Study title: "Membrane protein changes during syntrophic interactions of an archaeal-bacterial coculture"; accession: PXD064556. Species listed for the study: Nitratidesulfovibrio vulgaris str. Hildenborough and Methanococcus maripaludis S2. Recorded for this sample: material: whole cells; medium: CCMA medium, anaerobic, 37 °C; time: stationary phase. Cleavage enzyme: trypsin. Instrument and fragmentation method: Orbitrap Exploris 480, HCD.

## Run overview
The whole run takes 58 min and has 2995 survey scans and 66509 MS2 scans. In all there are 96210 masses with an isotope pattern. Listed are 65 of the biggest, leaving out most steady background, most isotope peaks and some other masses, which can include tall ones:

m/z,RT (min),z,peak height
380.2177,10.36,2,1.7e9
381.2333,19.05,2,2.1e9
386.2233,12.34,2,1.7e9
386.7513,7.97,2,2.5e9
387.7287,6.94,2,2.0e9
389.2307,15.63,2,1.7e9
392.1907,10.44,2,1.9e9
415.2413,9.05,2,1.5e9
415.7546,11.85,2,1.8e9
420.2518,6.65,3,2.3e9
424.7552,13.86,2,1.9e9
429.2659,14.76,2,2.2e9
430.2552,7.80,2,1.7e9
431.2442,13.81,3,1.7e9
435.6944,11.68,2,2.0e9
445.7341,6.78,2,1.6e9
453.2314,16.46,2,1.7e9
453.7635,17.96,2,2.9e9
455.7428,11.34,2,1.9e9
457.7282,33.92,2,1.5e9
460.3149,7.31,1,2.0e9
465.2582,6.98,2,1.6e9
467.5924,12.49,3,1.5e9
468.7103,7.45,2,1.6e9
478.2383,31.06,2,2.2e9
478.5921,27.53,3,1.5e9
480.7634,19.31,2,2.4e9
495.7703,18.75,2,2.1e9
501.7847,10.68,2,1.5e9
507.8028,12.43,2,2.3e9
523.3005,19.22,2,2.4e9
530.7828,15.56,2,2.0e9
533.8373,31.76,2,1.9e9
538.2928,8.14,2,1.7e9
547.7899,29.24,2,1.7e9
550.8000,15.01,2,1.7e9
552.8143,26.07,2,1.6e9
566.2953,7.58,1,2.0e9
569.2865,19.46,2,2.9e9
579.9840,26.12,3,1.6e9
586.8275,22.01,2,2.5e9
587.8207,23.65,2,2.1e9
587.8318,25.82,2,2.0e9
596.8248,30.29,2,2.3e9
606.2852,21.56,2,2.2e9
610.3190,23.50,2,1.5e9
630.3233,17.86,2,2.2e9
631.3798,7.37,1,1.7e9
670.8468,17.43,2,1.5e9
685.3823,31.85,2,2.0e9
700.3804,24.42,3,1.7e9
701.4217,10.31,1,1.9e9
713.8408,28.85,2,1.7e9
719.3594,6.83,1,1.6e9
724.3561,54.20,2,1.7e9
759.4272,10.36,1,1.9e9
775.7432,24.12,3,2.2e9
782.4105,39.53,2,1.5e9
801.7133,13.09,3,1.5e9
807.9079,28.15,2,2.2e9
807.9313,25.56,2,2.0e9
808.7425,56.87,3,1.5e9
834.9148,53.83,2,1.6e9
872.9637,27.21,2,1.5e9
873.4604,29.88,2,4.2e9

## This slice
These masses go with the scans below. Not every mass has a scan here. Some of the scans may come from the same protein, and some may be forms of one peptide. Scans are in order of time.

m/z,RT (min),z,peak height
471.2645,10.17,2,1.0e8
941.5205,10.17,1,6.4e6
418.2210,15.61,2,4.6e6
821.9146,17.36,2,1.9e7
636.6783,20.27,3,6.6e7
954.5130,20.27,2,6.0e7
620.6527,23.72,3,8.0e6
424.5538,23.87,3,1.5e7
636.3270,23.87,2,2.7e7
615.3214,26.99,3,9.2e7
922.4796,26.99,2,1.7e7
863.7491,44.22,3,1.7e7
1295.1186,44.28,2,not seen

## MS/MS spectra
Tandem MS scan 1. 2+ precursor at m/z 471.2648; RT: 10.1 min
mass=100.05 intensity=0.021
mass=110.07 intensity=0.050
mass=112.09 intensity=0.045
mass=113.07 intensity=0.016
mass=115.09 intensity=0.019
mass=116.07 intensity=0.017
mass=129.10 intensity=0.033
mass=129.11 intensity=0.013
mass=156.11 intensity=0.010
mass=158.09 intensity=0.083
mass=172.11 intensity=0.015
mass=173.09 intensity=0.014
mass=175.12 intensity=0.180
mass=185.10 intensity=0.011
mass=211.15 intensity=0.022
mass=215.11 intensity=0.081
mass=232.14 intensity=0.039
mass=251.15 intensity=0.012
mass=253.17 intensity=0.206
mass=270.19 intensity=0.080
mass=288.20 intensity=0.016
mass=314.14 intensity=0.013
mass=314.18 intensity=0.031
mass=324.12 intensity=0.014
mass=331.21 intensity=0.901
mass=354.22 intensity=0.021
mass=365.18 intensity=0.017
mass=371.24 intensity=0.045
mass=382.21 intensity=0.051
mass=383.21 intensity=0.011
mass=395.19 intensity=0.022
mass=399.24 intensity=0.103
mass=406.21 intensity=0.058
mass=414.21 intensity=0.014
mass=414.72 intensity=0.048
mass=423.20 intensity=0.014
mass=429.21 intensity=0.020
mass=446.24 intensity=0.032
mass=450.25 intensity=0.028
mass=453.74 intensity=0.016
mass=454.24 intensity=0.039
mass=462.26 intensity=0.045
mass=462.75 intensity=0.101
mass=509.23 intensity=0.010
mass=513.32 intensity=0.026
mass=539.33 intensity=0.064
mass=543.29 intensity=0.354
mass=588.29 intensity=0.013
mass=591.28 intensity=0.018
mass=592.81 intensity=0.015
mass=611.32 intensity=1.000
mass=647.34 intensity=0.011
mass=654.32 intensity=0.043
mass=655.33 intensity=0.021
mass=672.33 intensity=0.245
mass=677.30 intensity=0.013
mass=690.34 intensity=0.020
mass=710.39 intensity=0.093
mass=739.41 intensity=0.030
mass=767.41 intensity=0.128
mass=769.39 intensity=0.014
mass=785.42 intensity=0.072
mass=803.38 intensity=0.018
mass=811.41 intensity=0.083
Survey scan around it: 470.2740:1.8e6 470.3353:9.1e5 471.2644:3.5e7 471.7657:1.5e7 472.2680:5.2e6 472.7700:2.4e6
Possible peptides:
* LREPDVGR	very high
Fragment ions: b5 611.32, y3 331.21, y5 543.29, y6 672.33, b2-NH3 253.17, y1 175.12, b7 767.41, b3 399.24, p-NH3²⁺ 462.75, b6 710.39, y7-NH3 811.41, y1-NH3 158.09, y2-NH3 215.11, b2 270.19, y7-NH3²⁺ 406.21, b3-NH3 382.21, y7²⁺ 414.72, p-H2O²⁺ 462.26, a3 371.24, R-NH3 immonium 112.09, y6-H2O 654.32, y2 232.14, y4 446.24, y3-NH3 314.18, a7 739.41, y4-NH3 429.21, R immonium 129.11, internal-REP 383.21

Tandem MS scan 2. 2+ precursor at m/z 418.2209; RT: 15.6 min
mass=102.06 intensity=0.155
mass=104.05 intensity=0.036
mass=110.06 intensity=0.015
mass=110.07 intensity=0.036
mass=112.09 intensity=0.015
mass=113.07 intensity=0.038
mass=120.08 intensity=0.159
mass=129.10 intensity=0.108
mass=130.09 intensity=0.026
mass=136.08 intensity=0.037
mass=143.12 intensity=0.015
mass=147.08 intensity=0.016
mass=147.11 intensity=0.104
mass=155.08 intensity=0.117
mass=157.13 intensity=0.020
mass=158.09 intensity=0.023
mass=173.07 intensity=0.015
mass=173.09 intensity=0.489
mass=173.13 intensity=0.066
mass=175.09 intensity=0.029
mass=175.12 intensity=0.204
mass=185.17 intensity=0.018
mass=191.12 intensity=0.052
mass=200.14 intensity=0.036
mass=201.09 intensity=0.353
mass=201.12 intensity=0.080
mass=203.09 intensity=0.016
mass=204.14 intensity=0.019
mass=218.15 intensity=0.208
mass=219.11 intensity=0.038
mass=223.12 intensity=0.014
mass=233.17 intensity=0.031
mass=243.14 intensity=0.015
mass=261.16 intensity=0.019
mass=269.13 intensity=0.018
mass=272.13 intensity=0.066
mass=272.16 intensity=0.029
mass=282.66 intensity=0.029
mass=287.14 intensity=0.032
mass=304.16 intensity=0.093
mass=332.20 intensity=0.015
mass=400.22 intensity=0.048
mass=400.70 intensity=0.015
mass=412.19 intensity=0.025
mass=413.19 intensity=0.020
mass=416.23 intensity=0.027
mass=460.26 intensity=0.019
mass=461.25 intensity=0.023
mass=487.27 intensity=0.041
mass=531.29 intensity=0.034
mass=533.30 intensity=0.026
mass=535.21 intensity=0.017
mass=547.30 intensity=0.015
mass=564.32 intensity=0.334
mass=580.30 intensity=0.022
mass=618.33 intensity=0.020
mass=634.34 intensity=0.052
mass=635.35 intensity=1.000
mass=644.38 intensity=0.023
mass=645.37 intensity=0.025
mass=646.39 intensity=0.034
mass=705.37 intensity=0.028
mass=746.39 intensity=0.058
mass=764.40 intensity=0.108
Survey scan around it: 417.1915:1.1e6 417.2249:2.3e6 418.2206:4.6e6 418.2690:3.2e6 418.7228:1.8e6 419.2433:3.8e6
Possible peptides:
* AEAFIER	very high
Fragment ions: y5 635.35, a2 173.09, b2 201.09, y4 564.32, y1 175.12, F immonium 120.08, E immonium 102.06, y6 764.40, y2 304.16, b3 272.13, y6-H2O 746.39, internal-AF-CO 191.12, y3-NH3 400.22, internal-AF 219.11, y2-NH3 287.14, internal-FI-CO 233.17, y4²⁺ 282.66, y1-NH3 158.09, y5-NH3 618.33, internal-FI 261.16, R-NH3 immonium 112.09, internal-AFI 332.20, internal-IE 243.14

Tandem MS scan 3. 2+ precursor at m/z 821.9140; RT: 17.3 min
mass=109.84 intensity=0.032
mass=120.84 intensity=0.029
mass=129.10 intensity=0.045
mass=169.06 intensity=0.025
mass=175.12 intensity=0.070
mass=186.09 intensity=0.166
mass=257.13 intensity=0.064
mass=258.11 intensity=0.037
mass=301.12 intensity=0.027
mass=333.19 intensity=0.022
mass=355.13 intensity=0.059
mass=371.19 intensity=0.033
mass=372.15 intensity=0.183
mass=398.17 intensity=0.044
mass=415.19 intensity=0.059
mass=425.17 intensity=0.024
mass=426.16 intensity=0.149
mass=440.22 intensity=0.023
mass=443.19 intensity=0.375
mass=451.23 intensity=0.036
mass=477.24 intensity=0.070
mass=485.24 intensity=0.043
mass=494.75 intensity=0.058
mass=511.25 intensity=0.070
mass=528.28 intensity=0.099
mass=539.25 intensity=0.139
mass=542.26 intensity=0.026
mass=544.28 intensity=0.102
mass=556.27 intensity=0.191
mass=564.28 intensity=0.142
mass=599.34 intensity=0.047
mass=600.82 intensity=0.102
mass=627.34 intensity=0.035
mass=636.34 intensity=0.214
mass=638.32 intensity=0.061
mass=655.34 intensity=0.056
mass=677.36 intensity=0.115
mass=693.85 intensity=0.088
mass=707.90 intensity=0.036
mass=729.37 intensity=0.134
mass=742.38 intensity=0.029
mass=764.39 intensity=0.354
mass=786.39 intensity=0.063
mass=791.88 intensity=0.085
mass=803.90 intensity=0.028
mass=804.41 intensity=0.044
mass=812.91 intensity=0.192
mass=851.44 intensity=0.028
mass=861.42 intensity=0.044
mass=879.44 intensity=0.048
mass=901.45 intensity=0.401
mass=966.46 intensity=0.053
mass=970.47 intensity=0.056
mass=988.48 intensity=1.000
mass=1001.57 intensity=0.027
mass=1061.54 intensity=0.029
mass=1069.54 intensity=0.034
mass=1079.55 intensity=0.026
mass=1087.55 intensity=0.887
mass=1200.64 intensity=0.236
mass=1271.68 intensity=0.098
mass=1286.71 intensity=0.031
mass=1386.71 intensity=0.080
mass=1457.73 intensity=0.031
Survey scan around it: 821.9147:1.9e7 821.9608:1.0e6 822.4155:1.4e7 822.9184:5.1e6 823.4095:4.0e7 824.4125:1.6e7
Possible peptides:
* ANADAIVSHSLSGSSAR	very high
Fragment ions: y10 988.48, y11 1087.55, y9 901.45, b5 443.19, y8 764.39, y12 1200.64, y13²⁺ 636.34, p-H2O²⁺ 812.91, b6 556.27, b4 372.15, b2 186.09, b5-NH3 426.16, y6 564.28, b6-NH3 539.25, y15²⁺ 729.37, y7 677.36, y12²⁺ 600.82, y11²⁺ 544.28, a6 528.28, y13 1271.68, y14²⁺ 693.85, y14 1386.71, y1 175.12, y5 477.24, b3 257.13, y16²⁺ 786.39, b7-NH3 638.32, a5 415.19, b4-NH3 355.13, y10²⁺ 494.75, y10-H2O 970.47, b7 655.34, b10 966.46, b9 879.44, b9-H2O 861.42, internal-ADA 258.11, y9²⁺ 451.23, a7 627.34, y11-H2O 1069.54, internal-ADAI 371.19, y15 1457.73, b11-H2O 1061.54, a9 851.44, internal-NAD 301.12, b11 1079.55, b2-NH3 169.06, b9²⁺ 440.22, y3 333.19

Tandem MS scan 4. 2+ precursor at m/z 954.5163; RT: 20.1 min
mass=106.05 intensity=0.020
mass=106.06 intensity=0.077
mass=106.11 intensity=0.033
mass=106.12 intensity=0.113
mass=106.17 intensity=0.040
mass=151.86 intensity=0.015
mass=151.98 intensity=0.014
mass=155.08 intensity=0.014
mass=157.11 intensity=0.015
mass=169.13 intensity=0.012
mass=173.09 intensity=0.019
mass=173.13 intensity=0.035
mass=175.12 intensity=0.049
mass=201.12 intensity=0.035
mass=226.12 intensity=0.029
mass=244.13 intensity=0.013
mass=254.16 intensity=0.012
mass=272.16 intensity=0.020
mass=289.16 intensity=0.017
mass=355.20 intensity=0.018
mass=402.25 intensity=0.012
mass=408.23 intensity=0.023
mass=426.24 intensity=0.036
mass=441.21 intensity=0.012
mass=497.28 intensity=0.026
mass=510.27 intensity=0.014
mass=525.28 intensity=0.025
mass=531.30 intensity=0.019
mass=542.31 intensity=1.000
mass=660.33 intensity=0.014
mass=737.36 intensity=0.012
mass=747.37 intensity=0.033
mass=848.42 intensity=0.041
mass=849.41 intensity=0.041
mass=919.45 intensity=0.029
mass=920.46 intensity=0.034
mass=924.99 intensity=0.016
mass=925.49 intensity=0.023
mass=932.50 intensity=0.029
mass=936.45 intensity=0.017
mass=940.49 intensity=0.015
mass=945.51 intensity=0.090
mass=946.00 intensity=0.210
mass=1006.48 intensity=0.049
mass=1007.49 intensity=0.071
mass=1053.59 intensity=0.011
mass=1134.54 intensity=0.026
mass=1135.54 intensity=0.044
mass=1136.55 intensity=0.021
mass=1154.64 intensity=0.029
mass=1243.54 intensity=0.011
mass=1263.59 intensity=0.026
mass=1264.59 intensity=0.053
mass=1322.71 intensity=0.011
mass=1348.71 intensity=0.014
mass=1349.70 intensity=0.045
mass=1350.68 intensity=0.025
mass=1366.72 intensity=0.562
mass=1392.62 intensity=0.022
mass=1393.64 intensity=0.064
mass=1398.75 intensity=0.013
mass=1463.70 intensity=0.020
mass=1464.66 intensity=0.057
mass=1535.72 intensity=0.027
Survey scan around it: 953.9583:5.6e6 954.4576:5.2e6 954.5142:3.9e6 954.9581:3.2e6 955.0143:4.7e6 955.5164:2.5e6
Possible peptides:
* RPQQPVYAITPDPAAQR	high
Fragment ions: y5 542.31, b12 1366.72, p-NH3²⁺ 946.00, p-H2O²⁺ 945.51, y1 175.12, b12-NH3 1349.70, internal-PQ 226.12, b10 1154.64, y5-NH3 525.28, y1-H2O 157.11, b8 940.49, b12-H2O 1348.71, b4 510.27, y13 1398.75, y7-NH3 737.36, b2 254.16, b9 1053.59

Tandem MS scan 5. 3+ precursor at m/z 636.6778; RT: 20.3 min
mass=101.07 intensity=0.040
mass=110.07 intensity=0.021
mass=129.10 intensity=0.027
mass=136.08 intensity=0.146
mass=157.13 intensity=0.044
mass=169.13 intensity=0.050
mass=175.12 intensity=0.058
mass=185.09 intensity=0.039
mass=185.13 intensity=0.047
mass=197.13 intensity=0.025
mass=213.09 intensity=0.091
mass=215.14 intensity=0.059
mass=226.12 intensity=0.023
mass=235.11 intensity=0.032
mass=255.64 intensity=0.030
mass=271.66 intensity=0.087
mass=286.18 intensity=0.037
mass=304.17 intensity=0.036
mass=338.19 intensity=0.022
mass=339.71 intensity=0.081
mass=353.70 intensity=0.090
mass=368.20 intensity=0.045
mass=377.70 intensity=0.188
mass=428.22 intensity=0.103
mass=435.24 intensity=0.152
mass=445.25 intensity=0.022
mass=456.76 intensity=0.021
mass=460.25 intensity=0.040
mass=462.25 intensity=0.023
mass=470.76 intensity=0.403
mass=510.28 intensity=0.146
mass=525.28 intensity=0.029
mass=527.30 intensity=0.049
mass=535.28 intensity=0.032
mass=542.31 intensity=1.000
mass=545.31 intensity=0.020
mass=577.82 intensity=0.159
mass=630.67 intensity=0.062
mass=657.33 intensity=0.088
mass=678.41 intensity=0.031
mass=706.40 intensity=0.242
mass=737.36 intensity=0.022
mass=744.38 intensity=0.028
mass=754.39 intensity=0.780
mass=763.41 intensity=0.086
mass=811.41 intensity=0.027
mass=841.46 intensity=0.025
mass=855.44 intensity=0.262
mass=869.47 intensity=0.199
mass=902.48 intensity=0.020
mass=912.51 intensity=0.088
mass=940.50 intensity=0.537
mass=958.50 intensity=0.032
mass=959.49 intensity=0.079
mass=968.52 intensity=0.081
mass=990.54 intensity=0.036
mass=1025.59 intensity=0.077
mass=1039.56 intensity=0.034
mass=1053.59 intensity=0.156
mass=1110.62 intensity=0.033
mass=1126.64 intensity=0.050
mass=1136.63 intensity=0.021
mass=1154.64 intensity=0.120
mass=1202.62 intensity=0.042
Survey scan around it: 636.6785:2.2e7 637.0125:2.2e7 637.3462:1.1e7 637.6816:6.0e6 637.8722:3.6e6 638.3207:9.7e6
The same neutral mass as scan 4, at another charge and at about the same time. Recurring here: scan 4's b4, b8, b9, b10, y1 and y5.
Possible peptides:
* RPQQPVYAITPDPAAQR	very high
Fragment ions: y5 542.31, y7 754.39, b8 940.50, b8²⁺ 470.76, y8 855.44, b6 706.40, b7 869.47, y7²⁺ 377.70, b10²⁺ 577.82, b9 1053.59, b7²⁺ 435.24, b4 510.28, Y immonium 136.08, b10 1154.64, y8²⁺ 428.22, internal-PD 213.09, b6²⁺ 353.70, a8 912.51, y6 657.33, y5²⁺ 271.66, y9 968.52, a9 1025.59, p-H2O³⁺ 630.67, internal-IT 215.14, y1 175.12, a10 1126.64, internal-PV-CO 169.13, b9²⁺ 527.30, internal-AI 185.13, internal-AI-CO 157.13, y11 1202.62, Q immonium 101.07, internal-PD-CO 185.09, internal-AIT 286.18, b5²⁺ 304.17, y10 1039.56, internal-YA 235.11, a6 678.41, b4²⁺ 255.64, y5-NH3 525.28, internal-PV 197.13, internal-PQ 226.12, b8-NH3²⁺ 462.25, y4 445.25, y7-NH3 737.36, b10-H2O 1136.63

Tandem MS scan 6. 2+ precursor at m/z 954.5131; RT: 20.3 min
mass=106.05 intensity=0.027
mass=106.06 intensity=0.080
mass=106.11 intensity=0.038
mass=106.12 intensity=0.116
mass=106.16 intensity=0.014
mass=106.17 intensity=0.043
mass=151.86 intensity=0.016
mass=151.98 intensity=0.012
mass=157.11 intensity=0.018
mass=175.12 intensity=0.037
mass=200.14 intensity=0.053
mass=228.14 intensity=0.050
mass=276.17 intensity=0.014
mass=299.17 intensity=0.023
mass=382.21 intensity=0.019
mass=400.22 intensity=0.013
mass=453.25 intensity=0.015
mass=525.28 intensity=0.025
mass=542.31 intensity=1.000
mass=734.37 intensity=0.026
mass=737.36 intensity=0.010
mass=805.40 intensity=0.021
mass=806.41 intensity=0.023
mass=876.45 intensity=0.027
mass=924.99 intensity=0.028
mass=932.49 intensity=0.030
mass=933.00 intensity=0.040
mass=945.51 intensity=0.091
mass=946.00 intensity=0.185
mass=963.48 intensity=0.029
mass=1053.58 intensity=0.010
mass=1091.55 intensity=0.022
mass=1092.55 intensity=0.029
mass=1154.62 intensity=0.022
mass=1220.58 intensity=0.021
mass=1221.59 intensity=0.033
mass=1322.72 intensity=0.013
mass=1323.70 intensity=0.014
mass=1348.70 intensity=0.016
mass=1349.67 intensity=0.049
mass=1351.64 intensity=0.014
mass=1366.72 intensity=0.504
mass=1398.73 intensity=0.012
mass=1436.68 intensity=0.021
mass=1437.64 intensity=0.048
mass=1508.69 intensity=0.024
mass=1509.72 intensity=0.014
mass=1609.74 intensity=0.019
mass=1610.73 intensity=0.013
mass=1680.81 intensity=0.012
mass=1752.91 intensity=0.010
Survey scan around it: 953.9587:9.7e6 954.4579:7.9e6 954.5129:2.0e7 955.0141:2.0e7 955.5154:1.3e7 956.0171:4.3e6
Same neutral mass as scan 5, at another charge and at about the same time. Recurring here: scan 5's b9, b10, y1 and y5.
Possible peptides:
* RPQQPVYAITPDPAAQR	high
Fragment ions: y5 542.31, b12 1366.72, p-NH3²⁺ 946.00, p-H2O²⁺ 945.51, b12-NH3 1349.67, y1 175.12, y16²⁺ 876.45, y5-NH3 525.28, b10 1154.62, b3 382.21, y1-H2O 157.11, b12-H2O 1348.70, internal-QQPV 453.25, y13 1398.73, y7-NH3 737.36, b9 1053.58

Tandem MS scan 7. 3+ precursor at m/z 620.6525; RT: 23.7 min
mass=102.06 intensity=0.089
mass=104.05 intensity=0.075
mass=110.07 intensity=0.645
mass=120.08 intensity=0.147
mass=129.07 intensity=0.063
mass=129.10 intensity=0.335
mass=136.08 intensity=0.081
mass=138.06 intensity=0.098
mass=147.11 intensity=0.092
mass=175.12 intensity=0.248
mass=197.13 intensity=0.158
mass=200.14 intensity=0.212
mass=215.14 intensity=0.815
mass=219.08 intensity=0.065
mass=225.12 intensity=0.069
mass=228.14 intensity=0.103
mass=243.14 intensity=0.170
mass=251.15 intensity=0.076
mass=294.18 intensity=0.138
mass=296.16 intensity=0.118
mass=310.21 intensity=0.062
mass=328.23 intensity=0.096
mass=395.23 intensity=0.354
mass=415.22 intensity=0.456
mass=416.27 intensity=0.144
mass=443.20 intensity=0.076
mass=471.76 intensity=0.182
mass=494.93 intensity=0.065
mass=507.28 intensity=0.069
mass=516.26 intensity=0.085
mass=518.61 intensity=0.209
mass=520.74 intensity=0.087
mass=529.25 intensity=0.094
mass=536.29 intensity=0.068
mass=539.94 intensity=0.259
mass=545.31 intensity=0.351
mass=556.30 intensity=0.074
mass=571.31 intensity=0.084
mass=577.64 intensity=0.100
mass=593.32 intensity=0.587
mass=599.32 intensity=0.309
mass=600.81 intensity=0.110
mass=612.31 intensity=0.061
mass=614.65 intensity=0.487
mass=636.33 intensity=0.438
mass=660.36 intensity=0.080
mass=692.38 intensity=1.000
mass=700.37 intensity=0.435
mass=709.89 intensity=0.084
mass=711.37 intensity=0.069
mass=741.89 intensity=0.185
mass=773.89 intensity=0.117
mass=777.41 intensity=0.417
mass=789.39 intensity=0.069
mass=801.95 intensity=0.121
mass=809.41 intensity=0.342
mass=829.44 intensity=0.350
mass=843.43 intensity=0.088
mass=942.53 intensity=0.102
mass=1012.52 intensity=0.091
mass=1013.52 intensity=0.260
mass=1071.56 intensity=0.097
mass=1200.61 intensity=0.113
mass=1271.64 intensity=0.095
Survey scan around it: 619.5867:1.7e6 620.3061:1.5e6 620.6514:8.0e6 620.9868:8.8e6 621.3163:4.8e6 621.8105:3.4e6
Possible peptides:
* EIAM[Oxidation]KAEELHFELQR	very high
Fragment ions: y5 692.38, a2 215.14, H immonium 110.07, p-H2O³⁺ 614.65, y6²⁺ 415.22, y10²⁺ 636.33, y11²⁺ 700.37, y13-CH4SO²⁺ 777.41, y4 545.31, y6 829.44, y13²⁺ 809.41, p-CH4SO³⁺ 599.32, y13³⁺ 539.94, y1 175.12, internal-KA 200.14, y12-CH4SO²⁺ 741.89, y7²⁺ 471.76, b2 243.14, F immonium 120.08, y3 416.27, b3-H2O 296.16, y12²⁺ 773.89, y9 1200.61, y9²⁺ 600.81, y7 942.53, y14³⁺ 577.64, y8 1071.56, y10 1271.64, a1 102.06, b9²⁺ 516.26, b4-H2O 443.20, internal-LH 251.15, M immonium 104.05, b7 789.39, b2-H2O 225.12, y8²⁺ 536.29, internal-AM[Oxidation] 219.08

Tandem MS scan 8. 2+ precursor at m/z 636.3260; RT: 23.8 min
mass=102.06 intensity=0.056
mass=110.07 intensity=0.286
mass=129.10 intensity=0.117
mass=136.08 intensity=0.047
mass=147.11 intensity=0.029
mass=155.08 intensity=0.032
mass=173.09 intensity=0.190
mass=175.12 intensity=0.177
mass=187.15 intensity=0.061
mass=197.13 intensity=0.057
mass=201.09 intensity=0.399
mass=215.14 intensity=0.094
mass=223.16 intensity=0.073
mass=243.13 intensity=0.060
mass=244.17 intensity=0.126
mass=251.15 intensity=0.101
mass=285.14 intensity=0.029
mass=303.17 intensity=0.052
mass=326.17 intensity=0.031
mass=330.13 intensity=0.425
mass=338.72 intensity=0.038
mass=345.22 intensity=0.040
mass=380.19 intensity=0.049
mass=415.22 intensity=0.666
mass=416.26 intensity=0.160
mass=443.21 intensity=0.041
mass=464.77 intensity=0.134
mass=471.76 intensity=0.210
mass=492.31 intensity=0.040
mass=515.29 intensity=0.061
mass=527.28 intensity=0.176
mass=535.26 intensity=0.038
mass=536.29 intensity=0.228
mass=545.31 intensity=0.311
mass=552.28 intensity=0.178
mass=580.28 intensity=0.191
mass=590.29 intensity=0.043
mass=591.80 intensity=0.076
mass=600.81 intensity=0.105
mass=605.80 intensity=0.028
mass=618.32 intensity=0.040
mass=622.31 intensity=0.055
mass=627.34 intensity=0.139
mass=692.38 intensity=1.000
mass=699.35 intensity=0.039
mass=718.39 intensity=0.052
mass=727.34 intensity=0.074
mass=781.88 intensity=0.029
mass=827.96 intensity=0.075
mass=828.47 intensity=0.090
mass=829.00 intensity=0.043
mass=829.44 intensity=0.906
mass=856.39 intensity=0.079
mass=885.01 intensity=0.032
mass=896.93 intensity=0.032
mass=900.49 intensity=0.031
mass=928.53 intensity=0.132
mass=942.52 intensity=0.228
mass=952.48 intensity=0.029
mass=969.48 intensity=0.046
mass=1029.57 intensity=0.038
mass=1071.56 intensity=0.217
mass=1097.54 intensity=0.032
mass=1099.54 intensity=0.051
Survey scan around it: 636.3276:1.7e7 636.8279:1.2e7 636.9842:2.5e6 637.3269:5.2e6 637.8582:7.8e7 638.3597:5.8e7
Against scan 7, the neutral mass is about 588.30 Da lighter. Recurring here: scan 7's y5, y6, y6²⁺, y7, y7²⁺, y8, y8²⁺ and y9²⁺. Moved by the same mass: scan 7's b7 to 201.09 (b2 here).
Possible peptides:
* AEELHFELQR	very high
Fragment ions: y5 692.38, y6 829.44, y6²⁺ 415.22, b3 330.13, b2 201.09, y4 545.31, H immonium 110.07, y7 942.52, y8²⁺ 536.29, y8 1071.56, y7²⁺ 471.76, b5 580.28, a2 173.09, a5 552.28, y1 175.12, y8-H2O²⁺ 527.28, y3 416.26, y9²⁺ 600.81, internal-LH 251.15, internal-EL-CO 215.14, b7 856.39, y9-H2O²⁺ 591.80, b6 727.34, internal-LH-CO 223.16, internal-EL 243.13, E immonium 102.06, internal-ELH 380.19, b8 969.48, b4 443.21, a6 699.35, b9 1097.54, internal-HF 285.14

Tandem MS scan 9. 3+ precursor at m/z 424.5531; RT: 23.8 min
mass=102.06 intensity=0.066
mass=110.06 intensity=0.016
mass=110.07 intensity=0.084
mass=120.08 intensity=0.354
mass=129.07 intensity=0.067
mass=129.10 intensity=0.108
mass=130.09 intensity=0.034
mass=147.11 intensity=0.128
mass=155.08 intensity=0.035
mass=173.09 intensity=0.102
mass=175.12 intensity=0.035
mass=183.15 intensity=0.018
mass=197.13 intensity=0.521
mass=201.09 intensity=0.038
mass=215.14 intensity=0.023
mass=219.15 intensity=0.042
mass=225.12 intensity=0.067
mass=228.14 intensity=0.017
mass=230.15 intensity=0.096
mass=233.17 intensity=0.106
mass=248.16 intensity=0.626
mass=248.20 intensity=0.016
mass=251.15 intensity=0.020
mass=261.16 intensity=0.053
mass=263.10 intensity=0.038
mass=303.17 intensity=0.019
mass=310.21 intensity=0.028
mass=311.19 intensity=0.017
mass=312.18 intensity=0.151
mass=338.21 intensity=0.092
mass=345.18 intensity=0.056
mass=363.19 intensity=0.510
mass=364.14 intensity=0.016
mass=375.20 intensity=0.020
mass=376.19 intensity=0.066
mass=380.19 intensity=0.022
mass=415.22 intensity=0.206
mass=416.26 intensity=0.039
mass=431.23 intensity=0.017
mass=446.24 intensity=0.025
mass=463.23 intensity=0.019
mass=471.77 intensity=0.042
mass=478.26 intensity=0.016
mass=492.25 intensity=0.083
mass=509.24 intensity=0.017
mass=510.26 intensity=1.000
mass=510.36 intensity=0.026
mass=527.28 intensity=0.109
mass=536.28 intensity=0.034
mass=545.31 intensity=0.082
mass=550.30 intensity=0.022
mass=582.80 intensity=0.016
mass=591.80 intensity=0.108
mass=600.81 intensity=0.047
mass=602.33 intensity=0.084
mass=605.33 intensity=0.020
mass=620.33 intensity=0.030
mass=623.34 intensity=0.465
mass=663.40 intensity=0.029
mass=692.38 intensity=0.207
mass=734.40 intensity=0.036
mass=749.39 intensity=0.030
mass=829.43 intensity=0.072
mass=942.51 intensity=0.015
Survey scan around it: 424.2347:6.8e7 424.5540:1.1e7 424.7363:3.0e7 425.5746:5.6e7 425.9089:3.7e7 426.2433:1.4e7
Same neutral mass as scan 8, in a different charge state and at about the same time. Shared peaks include scan 8's y4, y5, y6, y6²⁺, y7, y7²⁺, y8²⁺ and y9²⁺.
Possible peptides:
* AEELHFELQR	very high
Fragment ions: F immonium 120.08, y5 692.38, y6²⁺ 415.22, y8-H2O²⁺ 527.28, y9-H2O²⁺ 591.80, a2 173.09, H immonium 110.07, y4 545.31, y6 829.43, E immonium 102.06, y9²⁺ 600.81, y7²⁺ 471.77, y3 416.26, b2 201.09, y1 175.12, y8²⁺ 536.28, internal-ELH 380.19, y2 303.17, y7 942.51

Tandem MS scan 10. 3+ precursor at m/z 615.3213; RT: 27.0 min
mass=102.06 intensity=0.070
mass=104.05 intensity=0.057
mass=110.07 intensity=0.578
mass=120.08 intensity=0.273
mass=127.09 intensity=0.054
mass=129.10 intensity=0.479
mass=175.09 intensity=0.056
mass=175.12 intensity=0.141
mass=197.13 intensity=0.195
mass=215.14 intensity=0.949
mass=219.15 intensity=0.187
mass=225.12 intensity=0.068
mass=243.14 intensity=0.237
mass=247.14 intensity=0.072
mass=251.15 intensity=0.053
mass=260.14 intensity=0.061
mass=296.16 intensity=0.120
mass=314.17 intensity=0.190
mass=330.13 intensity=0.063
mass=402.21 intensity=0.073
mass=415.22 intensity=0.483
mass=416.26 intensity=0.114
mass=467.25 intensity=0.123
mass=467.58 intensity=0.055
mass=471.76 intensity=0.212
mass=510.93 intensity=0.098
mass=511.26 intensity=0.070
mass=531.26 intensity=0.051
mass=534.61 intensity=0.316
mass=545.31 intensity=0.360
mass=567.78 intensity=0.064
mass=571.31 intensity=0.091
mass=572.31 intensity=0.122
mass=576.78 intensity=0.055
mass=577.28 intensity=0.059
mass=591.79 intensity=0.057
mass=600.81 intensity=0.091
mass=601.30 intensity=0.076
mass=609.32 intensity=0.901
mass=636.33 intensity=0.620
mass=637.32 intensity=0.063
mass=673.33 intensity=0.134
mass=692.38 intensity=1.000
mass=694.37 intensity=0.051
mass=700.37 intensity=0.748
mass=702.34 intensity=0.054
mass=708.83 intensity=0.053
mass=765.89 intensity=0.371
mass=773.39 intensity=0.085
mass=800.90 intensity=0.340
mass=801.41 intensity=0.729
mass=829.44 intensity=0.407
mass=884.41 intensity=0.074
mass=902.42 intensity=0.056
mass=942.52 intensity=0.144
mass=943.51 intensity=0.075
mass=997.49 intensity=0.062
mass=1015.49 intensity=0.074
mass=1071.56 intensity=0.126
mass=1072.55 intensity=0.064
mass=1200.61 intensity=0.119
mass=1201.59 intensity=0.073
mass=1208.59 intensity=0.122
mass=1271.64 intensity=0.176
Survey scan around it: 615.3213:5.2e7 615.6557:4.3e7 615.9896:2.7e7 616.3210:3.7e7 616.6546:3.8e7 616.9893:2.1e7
Relative to scan 7, the neutral mass is about 15.99 Da lighter. The peaks in common include that scan's y7, y7²⁺, y8, y9, y9²⁺, y10, y10²⁺ and y11²⁺. Shifted by that mass, divided by the ion's charge: scan 7's b7 to 773.39, y12²⁺ to 765.89, y13²⁺ to 801.41, y13³⁺ to 534.61.
Possible peptides:
* EIAMKAEELHFELQR	very high
Fragment ions: y5 692.38, a2 215.14, p-H2O³⁺ 609.32, y11²⁺ 700.37, y13²⁺ 801.41, y10²⁺ 636.33, H immonium 110.07, y6²⁺ 415.22, y6 829.44, y12²⁺ 765.89, y4 545.31, y13³⁺ 534.61, F immonium 120.08, b2 243.14, y7²⁺ 471.76, b3 314.17, y10 1271.64, y7 942.52, y1 175.12, y8 1071.56, b3-H2O 296.16, y9 1200.61, y12³⁺ 510.93, y9²⁺ 600.81, b7 773.39, b8-H2O 884.41, a1 102.06, b2-H2O 225.12, internal-AEE 330.13, M immonium 104.05, y9-H2O²⁺ 591.79, b8 902.42, internal-LH 251.15

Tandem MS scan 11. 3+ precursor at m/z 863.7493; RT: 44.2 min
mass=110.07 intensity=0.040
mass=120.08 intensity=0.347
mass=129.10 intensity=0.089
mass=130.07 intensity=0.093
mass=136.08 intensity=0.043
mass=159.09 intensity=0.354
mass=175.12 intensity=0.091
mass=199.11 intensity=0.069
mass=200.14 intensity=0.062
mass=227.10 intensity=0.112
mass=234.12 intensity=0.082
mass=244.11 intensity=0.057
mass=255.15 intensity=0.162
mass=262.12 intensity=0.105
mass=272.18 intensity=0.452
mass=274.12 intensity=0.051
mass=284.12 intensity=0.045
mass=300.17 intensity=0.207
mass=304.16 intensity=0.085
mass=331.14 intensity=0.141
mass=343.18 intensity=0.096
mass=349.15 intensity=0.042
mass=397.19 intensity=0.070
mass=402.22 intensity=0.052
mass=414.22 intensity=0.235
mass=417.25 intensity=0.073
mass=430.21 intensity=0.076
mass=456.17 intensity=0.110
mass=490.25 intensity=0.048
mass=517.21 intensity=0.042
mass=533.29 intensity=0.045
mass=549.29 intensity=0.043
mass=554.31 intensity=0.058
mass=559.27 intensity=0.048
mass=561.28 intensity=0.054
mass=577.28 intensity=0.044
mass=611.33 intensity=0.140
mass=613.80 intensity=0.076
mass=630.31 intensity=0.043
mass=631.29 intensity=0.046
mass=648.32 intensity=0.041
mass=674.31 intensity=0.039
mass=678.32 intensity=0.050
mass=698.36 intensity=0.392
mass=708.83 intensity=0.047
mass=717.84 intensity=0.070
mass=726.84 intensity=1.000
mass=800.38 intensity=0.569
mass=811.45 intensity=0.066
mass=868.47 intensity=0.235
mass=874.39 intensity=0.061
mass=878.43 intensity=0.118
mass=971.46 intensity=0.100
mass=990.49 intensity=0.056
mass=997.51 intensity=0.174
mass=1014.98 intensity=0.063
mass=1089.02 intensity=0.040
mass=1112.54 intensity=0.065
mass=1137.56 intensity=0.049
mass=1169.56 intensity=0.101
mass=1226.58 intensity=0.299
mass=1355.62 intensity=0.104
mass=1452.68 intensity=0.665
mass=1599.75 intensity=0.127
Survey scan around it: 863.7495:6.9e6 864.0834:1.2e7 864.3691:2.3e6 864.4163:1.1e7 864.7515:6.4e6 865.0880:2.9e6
Possible peptides:
* WLNFSWGVFPEGGDEGISGHLER	very high
Fragment ions: y14²⁺ 726.84, y14 1452.68, y15²⁺ 800.38, a2 272.18, y6 698.36, W immonium 159.09, F immonium 120.08, y12 1226.58, b3 414.22, y8 868.47, b2 300.17, y9 997.51, internal-SWG 331.14, y5 611.33, y15 1599.75, y17²⁺ 878.43, internal-PE 227.10, internal-PEGGD 456.17, internal-NF 262.12, y13 1355.62, y11 1169.56, y18²⁺ 971.46, internal-WGV 343.18, y1 175.12, y2 304.16, internal-NF-CO 234.12, y12²⁺ 613.80, internal-SWGV 430.21, y3 417.25, y14-H2O²⁺ 717.84, b3-NH3 397.19, internal-PE-CO 199.11, y7 811.45, y10 1112.54, y19²⁺ 1014.98, b7-NH3 874.39, y4 554.31, internal-WG 244.11, b8 990.49, b4 561.28, internal-SW 274.12, y13²⁺ 678.32, b9 1137.56, y9-H2O²⁺ 490.25, b5-NH3 631.29, internal-PEG 284.12, a4 533.29, b5-H2O 630.31, internal-NFS 349.15, b5 648.32, H immonium 110.07

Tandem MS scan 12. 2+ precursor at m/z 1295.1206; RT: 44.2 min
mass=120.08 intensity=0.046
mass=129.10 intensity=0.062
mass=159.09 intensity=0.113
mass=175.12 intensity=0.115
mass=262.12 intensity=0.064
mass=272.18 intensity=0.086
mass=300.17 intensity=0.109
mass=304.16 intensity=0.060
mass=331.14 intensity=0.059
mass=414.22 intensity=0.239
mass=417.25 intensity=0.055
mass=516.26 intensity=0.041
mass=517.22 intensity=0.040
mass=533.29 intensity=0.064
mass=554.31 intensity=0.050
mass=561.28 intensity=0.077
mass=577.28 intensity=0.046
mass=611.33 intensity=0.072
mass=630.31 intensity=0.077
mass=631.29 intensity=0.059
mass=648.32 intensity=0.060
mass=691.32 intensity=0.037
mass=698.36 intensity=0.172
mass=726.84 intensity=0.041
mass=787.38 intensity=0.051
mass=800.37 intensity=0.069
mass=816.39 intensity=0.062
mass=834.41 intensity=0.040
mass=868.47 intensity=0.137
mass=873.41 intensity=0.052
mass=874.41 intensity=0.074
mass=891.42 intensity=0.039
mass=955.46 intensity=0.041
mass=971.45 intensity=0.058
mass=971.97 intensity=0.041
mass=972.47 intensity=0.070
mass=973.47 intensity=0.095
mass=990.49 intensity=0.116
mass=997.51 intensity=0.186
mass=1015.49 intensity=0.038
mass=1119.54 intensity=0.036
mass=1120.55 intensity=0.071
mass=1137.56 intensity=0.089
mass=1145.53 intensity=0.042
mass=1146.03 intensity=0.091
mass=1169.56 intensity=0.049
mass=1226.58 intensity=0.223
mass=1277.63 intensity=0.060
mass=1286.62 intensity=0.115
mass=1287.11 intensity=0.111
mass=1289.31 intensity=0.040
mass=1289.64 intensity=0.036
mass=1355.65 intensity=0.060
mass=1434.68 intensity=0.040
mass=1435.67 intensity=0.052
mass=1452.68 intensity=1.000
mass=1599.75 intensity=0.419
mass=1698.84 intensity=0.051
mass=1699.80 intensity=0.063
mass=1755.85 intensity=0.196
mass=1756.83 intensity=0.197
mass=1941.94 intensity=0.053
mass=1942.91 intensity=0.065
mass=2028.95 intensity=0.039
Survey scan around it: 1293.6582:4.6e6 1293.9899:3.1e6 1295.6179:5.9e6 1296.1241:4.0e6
Same neutral mass as scan 11, at another charge and at about the same time. Recurring here: scan 11's y9, y11, y12, y14, y14²⁺, y15, y15²⁺ and y18²⁺.
Possible peptides:
* WLNFSWGVFPEGGDEGISGHLER	very high
Fragment ions: y14 1452.68, y15 1599.75, b3 414.22, y12 1226.58, y17 1755.85, y9 997.51, y6 698.36, y8 868.47, b8 990.49, y1 175.12, W immonium 159.09, b2 300.17, b8-NH3 973.47, y21²⁺ M+1 1146.03, b9 1137.56, a2 272.18, b5-H2O 630.31, b4 561.28, y5 611.33, b9-NH3 1120.55, b8-H2O 972.47, y15²⁺ 800.37, a4 533.29, internal-NF 262.12, b6-H2O 816.39, y2 304.16, b5 648.32, b5-NH3 631.29, internal-SWG 331.14, y18²⁺ 971.45, y3 417.25, y18 1941.94, b7-H2O 873.41, y14-NH3 1435.67, y4 554.31, y11 1169.56, F immonium 120.08, y21²⁺ 1145.53, y14²⁺ 726.84, y14-H2O 1434.68, b6 834.41, b7 891.42, y19 2028.95, b9-H2O 1119.54

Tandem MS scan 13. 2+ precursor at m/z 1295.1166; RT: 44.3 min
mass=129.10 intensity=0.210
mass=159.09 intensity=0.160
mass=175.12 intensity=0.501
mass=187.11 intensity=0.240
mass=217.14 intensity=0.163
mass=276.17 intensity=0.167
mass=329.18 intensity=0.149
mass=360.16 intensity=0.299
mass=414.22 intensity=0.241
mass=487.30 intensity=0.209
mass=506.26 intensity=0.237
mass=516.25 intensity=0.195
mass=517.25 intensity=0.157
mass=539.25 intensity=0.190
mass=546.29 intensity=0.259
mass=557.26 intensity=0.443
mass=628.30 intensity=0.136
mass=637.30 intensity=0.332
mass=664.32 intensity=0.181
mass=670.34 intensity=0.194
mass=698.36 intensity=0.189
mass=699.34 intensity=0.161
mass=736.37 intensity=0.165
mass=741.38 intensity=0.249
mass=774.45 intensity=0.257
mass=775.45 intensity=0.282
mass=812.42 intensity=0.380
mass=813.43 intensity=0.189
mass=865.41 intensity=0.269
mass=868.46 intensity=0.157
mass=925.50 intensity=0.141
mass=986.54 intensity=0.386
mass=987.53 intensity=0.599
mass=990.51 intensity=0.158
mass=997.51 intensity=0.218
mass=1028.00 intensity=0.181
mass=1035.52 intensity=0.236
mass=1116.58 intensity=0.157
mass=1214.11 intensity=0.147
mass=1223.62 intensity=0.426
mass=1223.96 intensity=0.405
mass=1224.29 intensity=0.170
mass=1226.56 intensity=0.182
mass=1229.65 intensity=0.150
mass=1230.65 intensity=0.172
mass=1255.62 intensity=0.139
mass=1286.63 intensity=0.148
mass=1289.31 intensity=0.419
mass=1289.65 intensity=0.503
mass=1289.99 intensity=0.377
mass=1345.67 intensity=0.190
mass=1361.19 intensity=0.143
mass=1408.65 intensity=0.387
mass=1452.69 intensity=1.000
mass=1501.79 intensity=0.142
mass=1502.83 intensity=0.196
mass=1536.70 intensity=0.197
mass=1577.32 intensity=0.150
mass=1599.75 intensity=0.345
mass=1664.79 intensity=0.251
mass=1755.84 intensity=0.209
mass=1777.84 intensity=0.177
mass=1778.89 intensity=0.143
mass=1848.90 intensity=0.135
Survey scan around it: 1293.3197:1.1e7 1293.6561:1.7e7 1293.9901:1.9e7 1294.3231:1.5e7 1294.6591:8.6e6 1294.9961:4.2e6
The same neutral mass as scan 11, in a different charge state and at about the same time. The peaks in common include that scan's b3, y1, y6, y8, y9, y12, y14 and y15.
Possible peptides:
* WLNFSWGVFPEGGDEGISGHLER	high
Fragment ions: y14 1452.69, y1 175.12, y15 1599.75, b3 414.22, y9 997.51, y17 1755.84, y6 698.36, y12 1226.56, W immonium 159.09, y8 868.46

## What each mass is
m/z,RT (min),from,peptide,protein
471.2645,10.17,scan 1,LREPDVGR,pyk
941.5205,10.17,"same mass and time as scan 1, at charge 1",LREPDVGR,pyk
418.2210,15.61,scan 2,AEAFIER,pyk
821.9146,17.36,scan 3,ANADAIVSHSLSGSSAR,pyk
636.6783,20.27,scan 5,RPQQPVYAITPDPAAQR,pyk
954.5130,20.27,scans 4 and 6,RPQQPVYAITPDPAAQR,pyk
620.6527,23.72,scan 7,EIAM[Oxidation]KAEELHFELQR,pyk
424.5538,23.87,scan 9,AEELHFELQR,pyk
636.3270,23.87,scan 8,AEELHFELQR,pyk
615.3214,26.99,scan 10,EIAMKAEELHFELQR,pyk
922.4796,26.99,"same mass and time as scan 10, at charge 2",EIAMKAEELHFELQR,pyk
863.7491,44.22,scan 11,WLNFSWGVFPEGGDEGISGHLER,pyk
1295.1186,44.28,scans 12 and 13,WLNFSWGVFPEGGDEGISGHLER,pyk

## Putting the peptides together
- Scans 1, 2, 3, 4, 5, 6, 7, 8, 9, 10, 11, 12 and 13: 7 peptides of Pyruvate kinase (pyk, Q728T8, Nitratidesulfovibrio vulgaris). These scans cover residues 328-350, 367-383 and 389-435 of its 469 residues.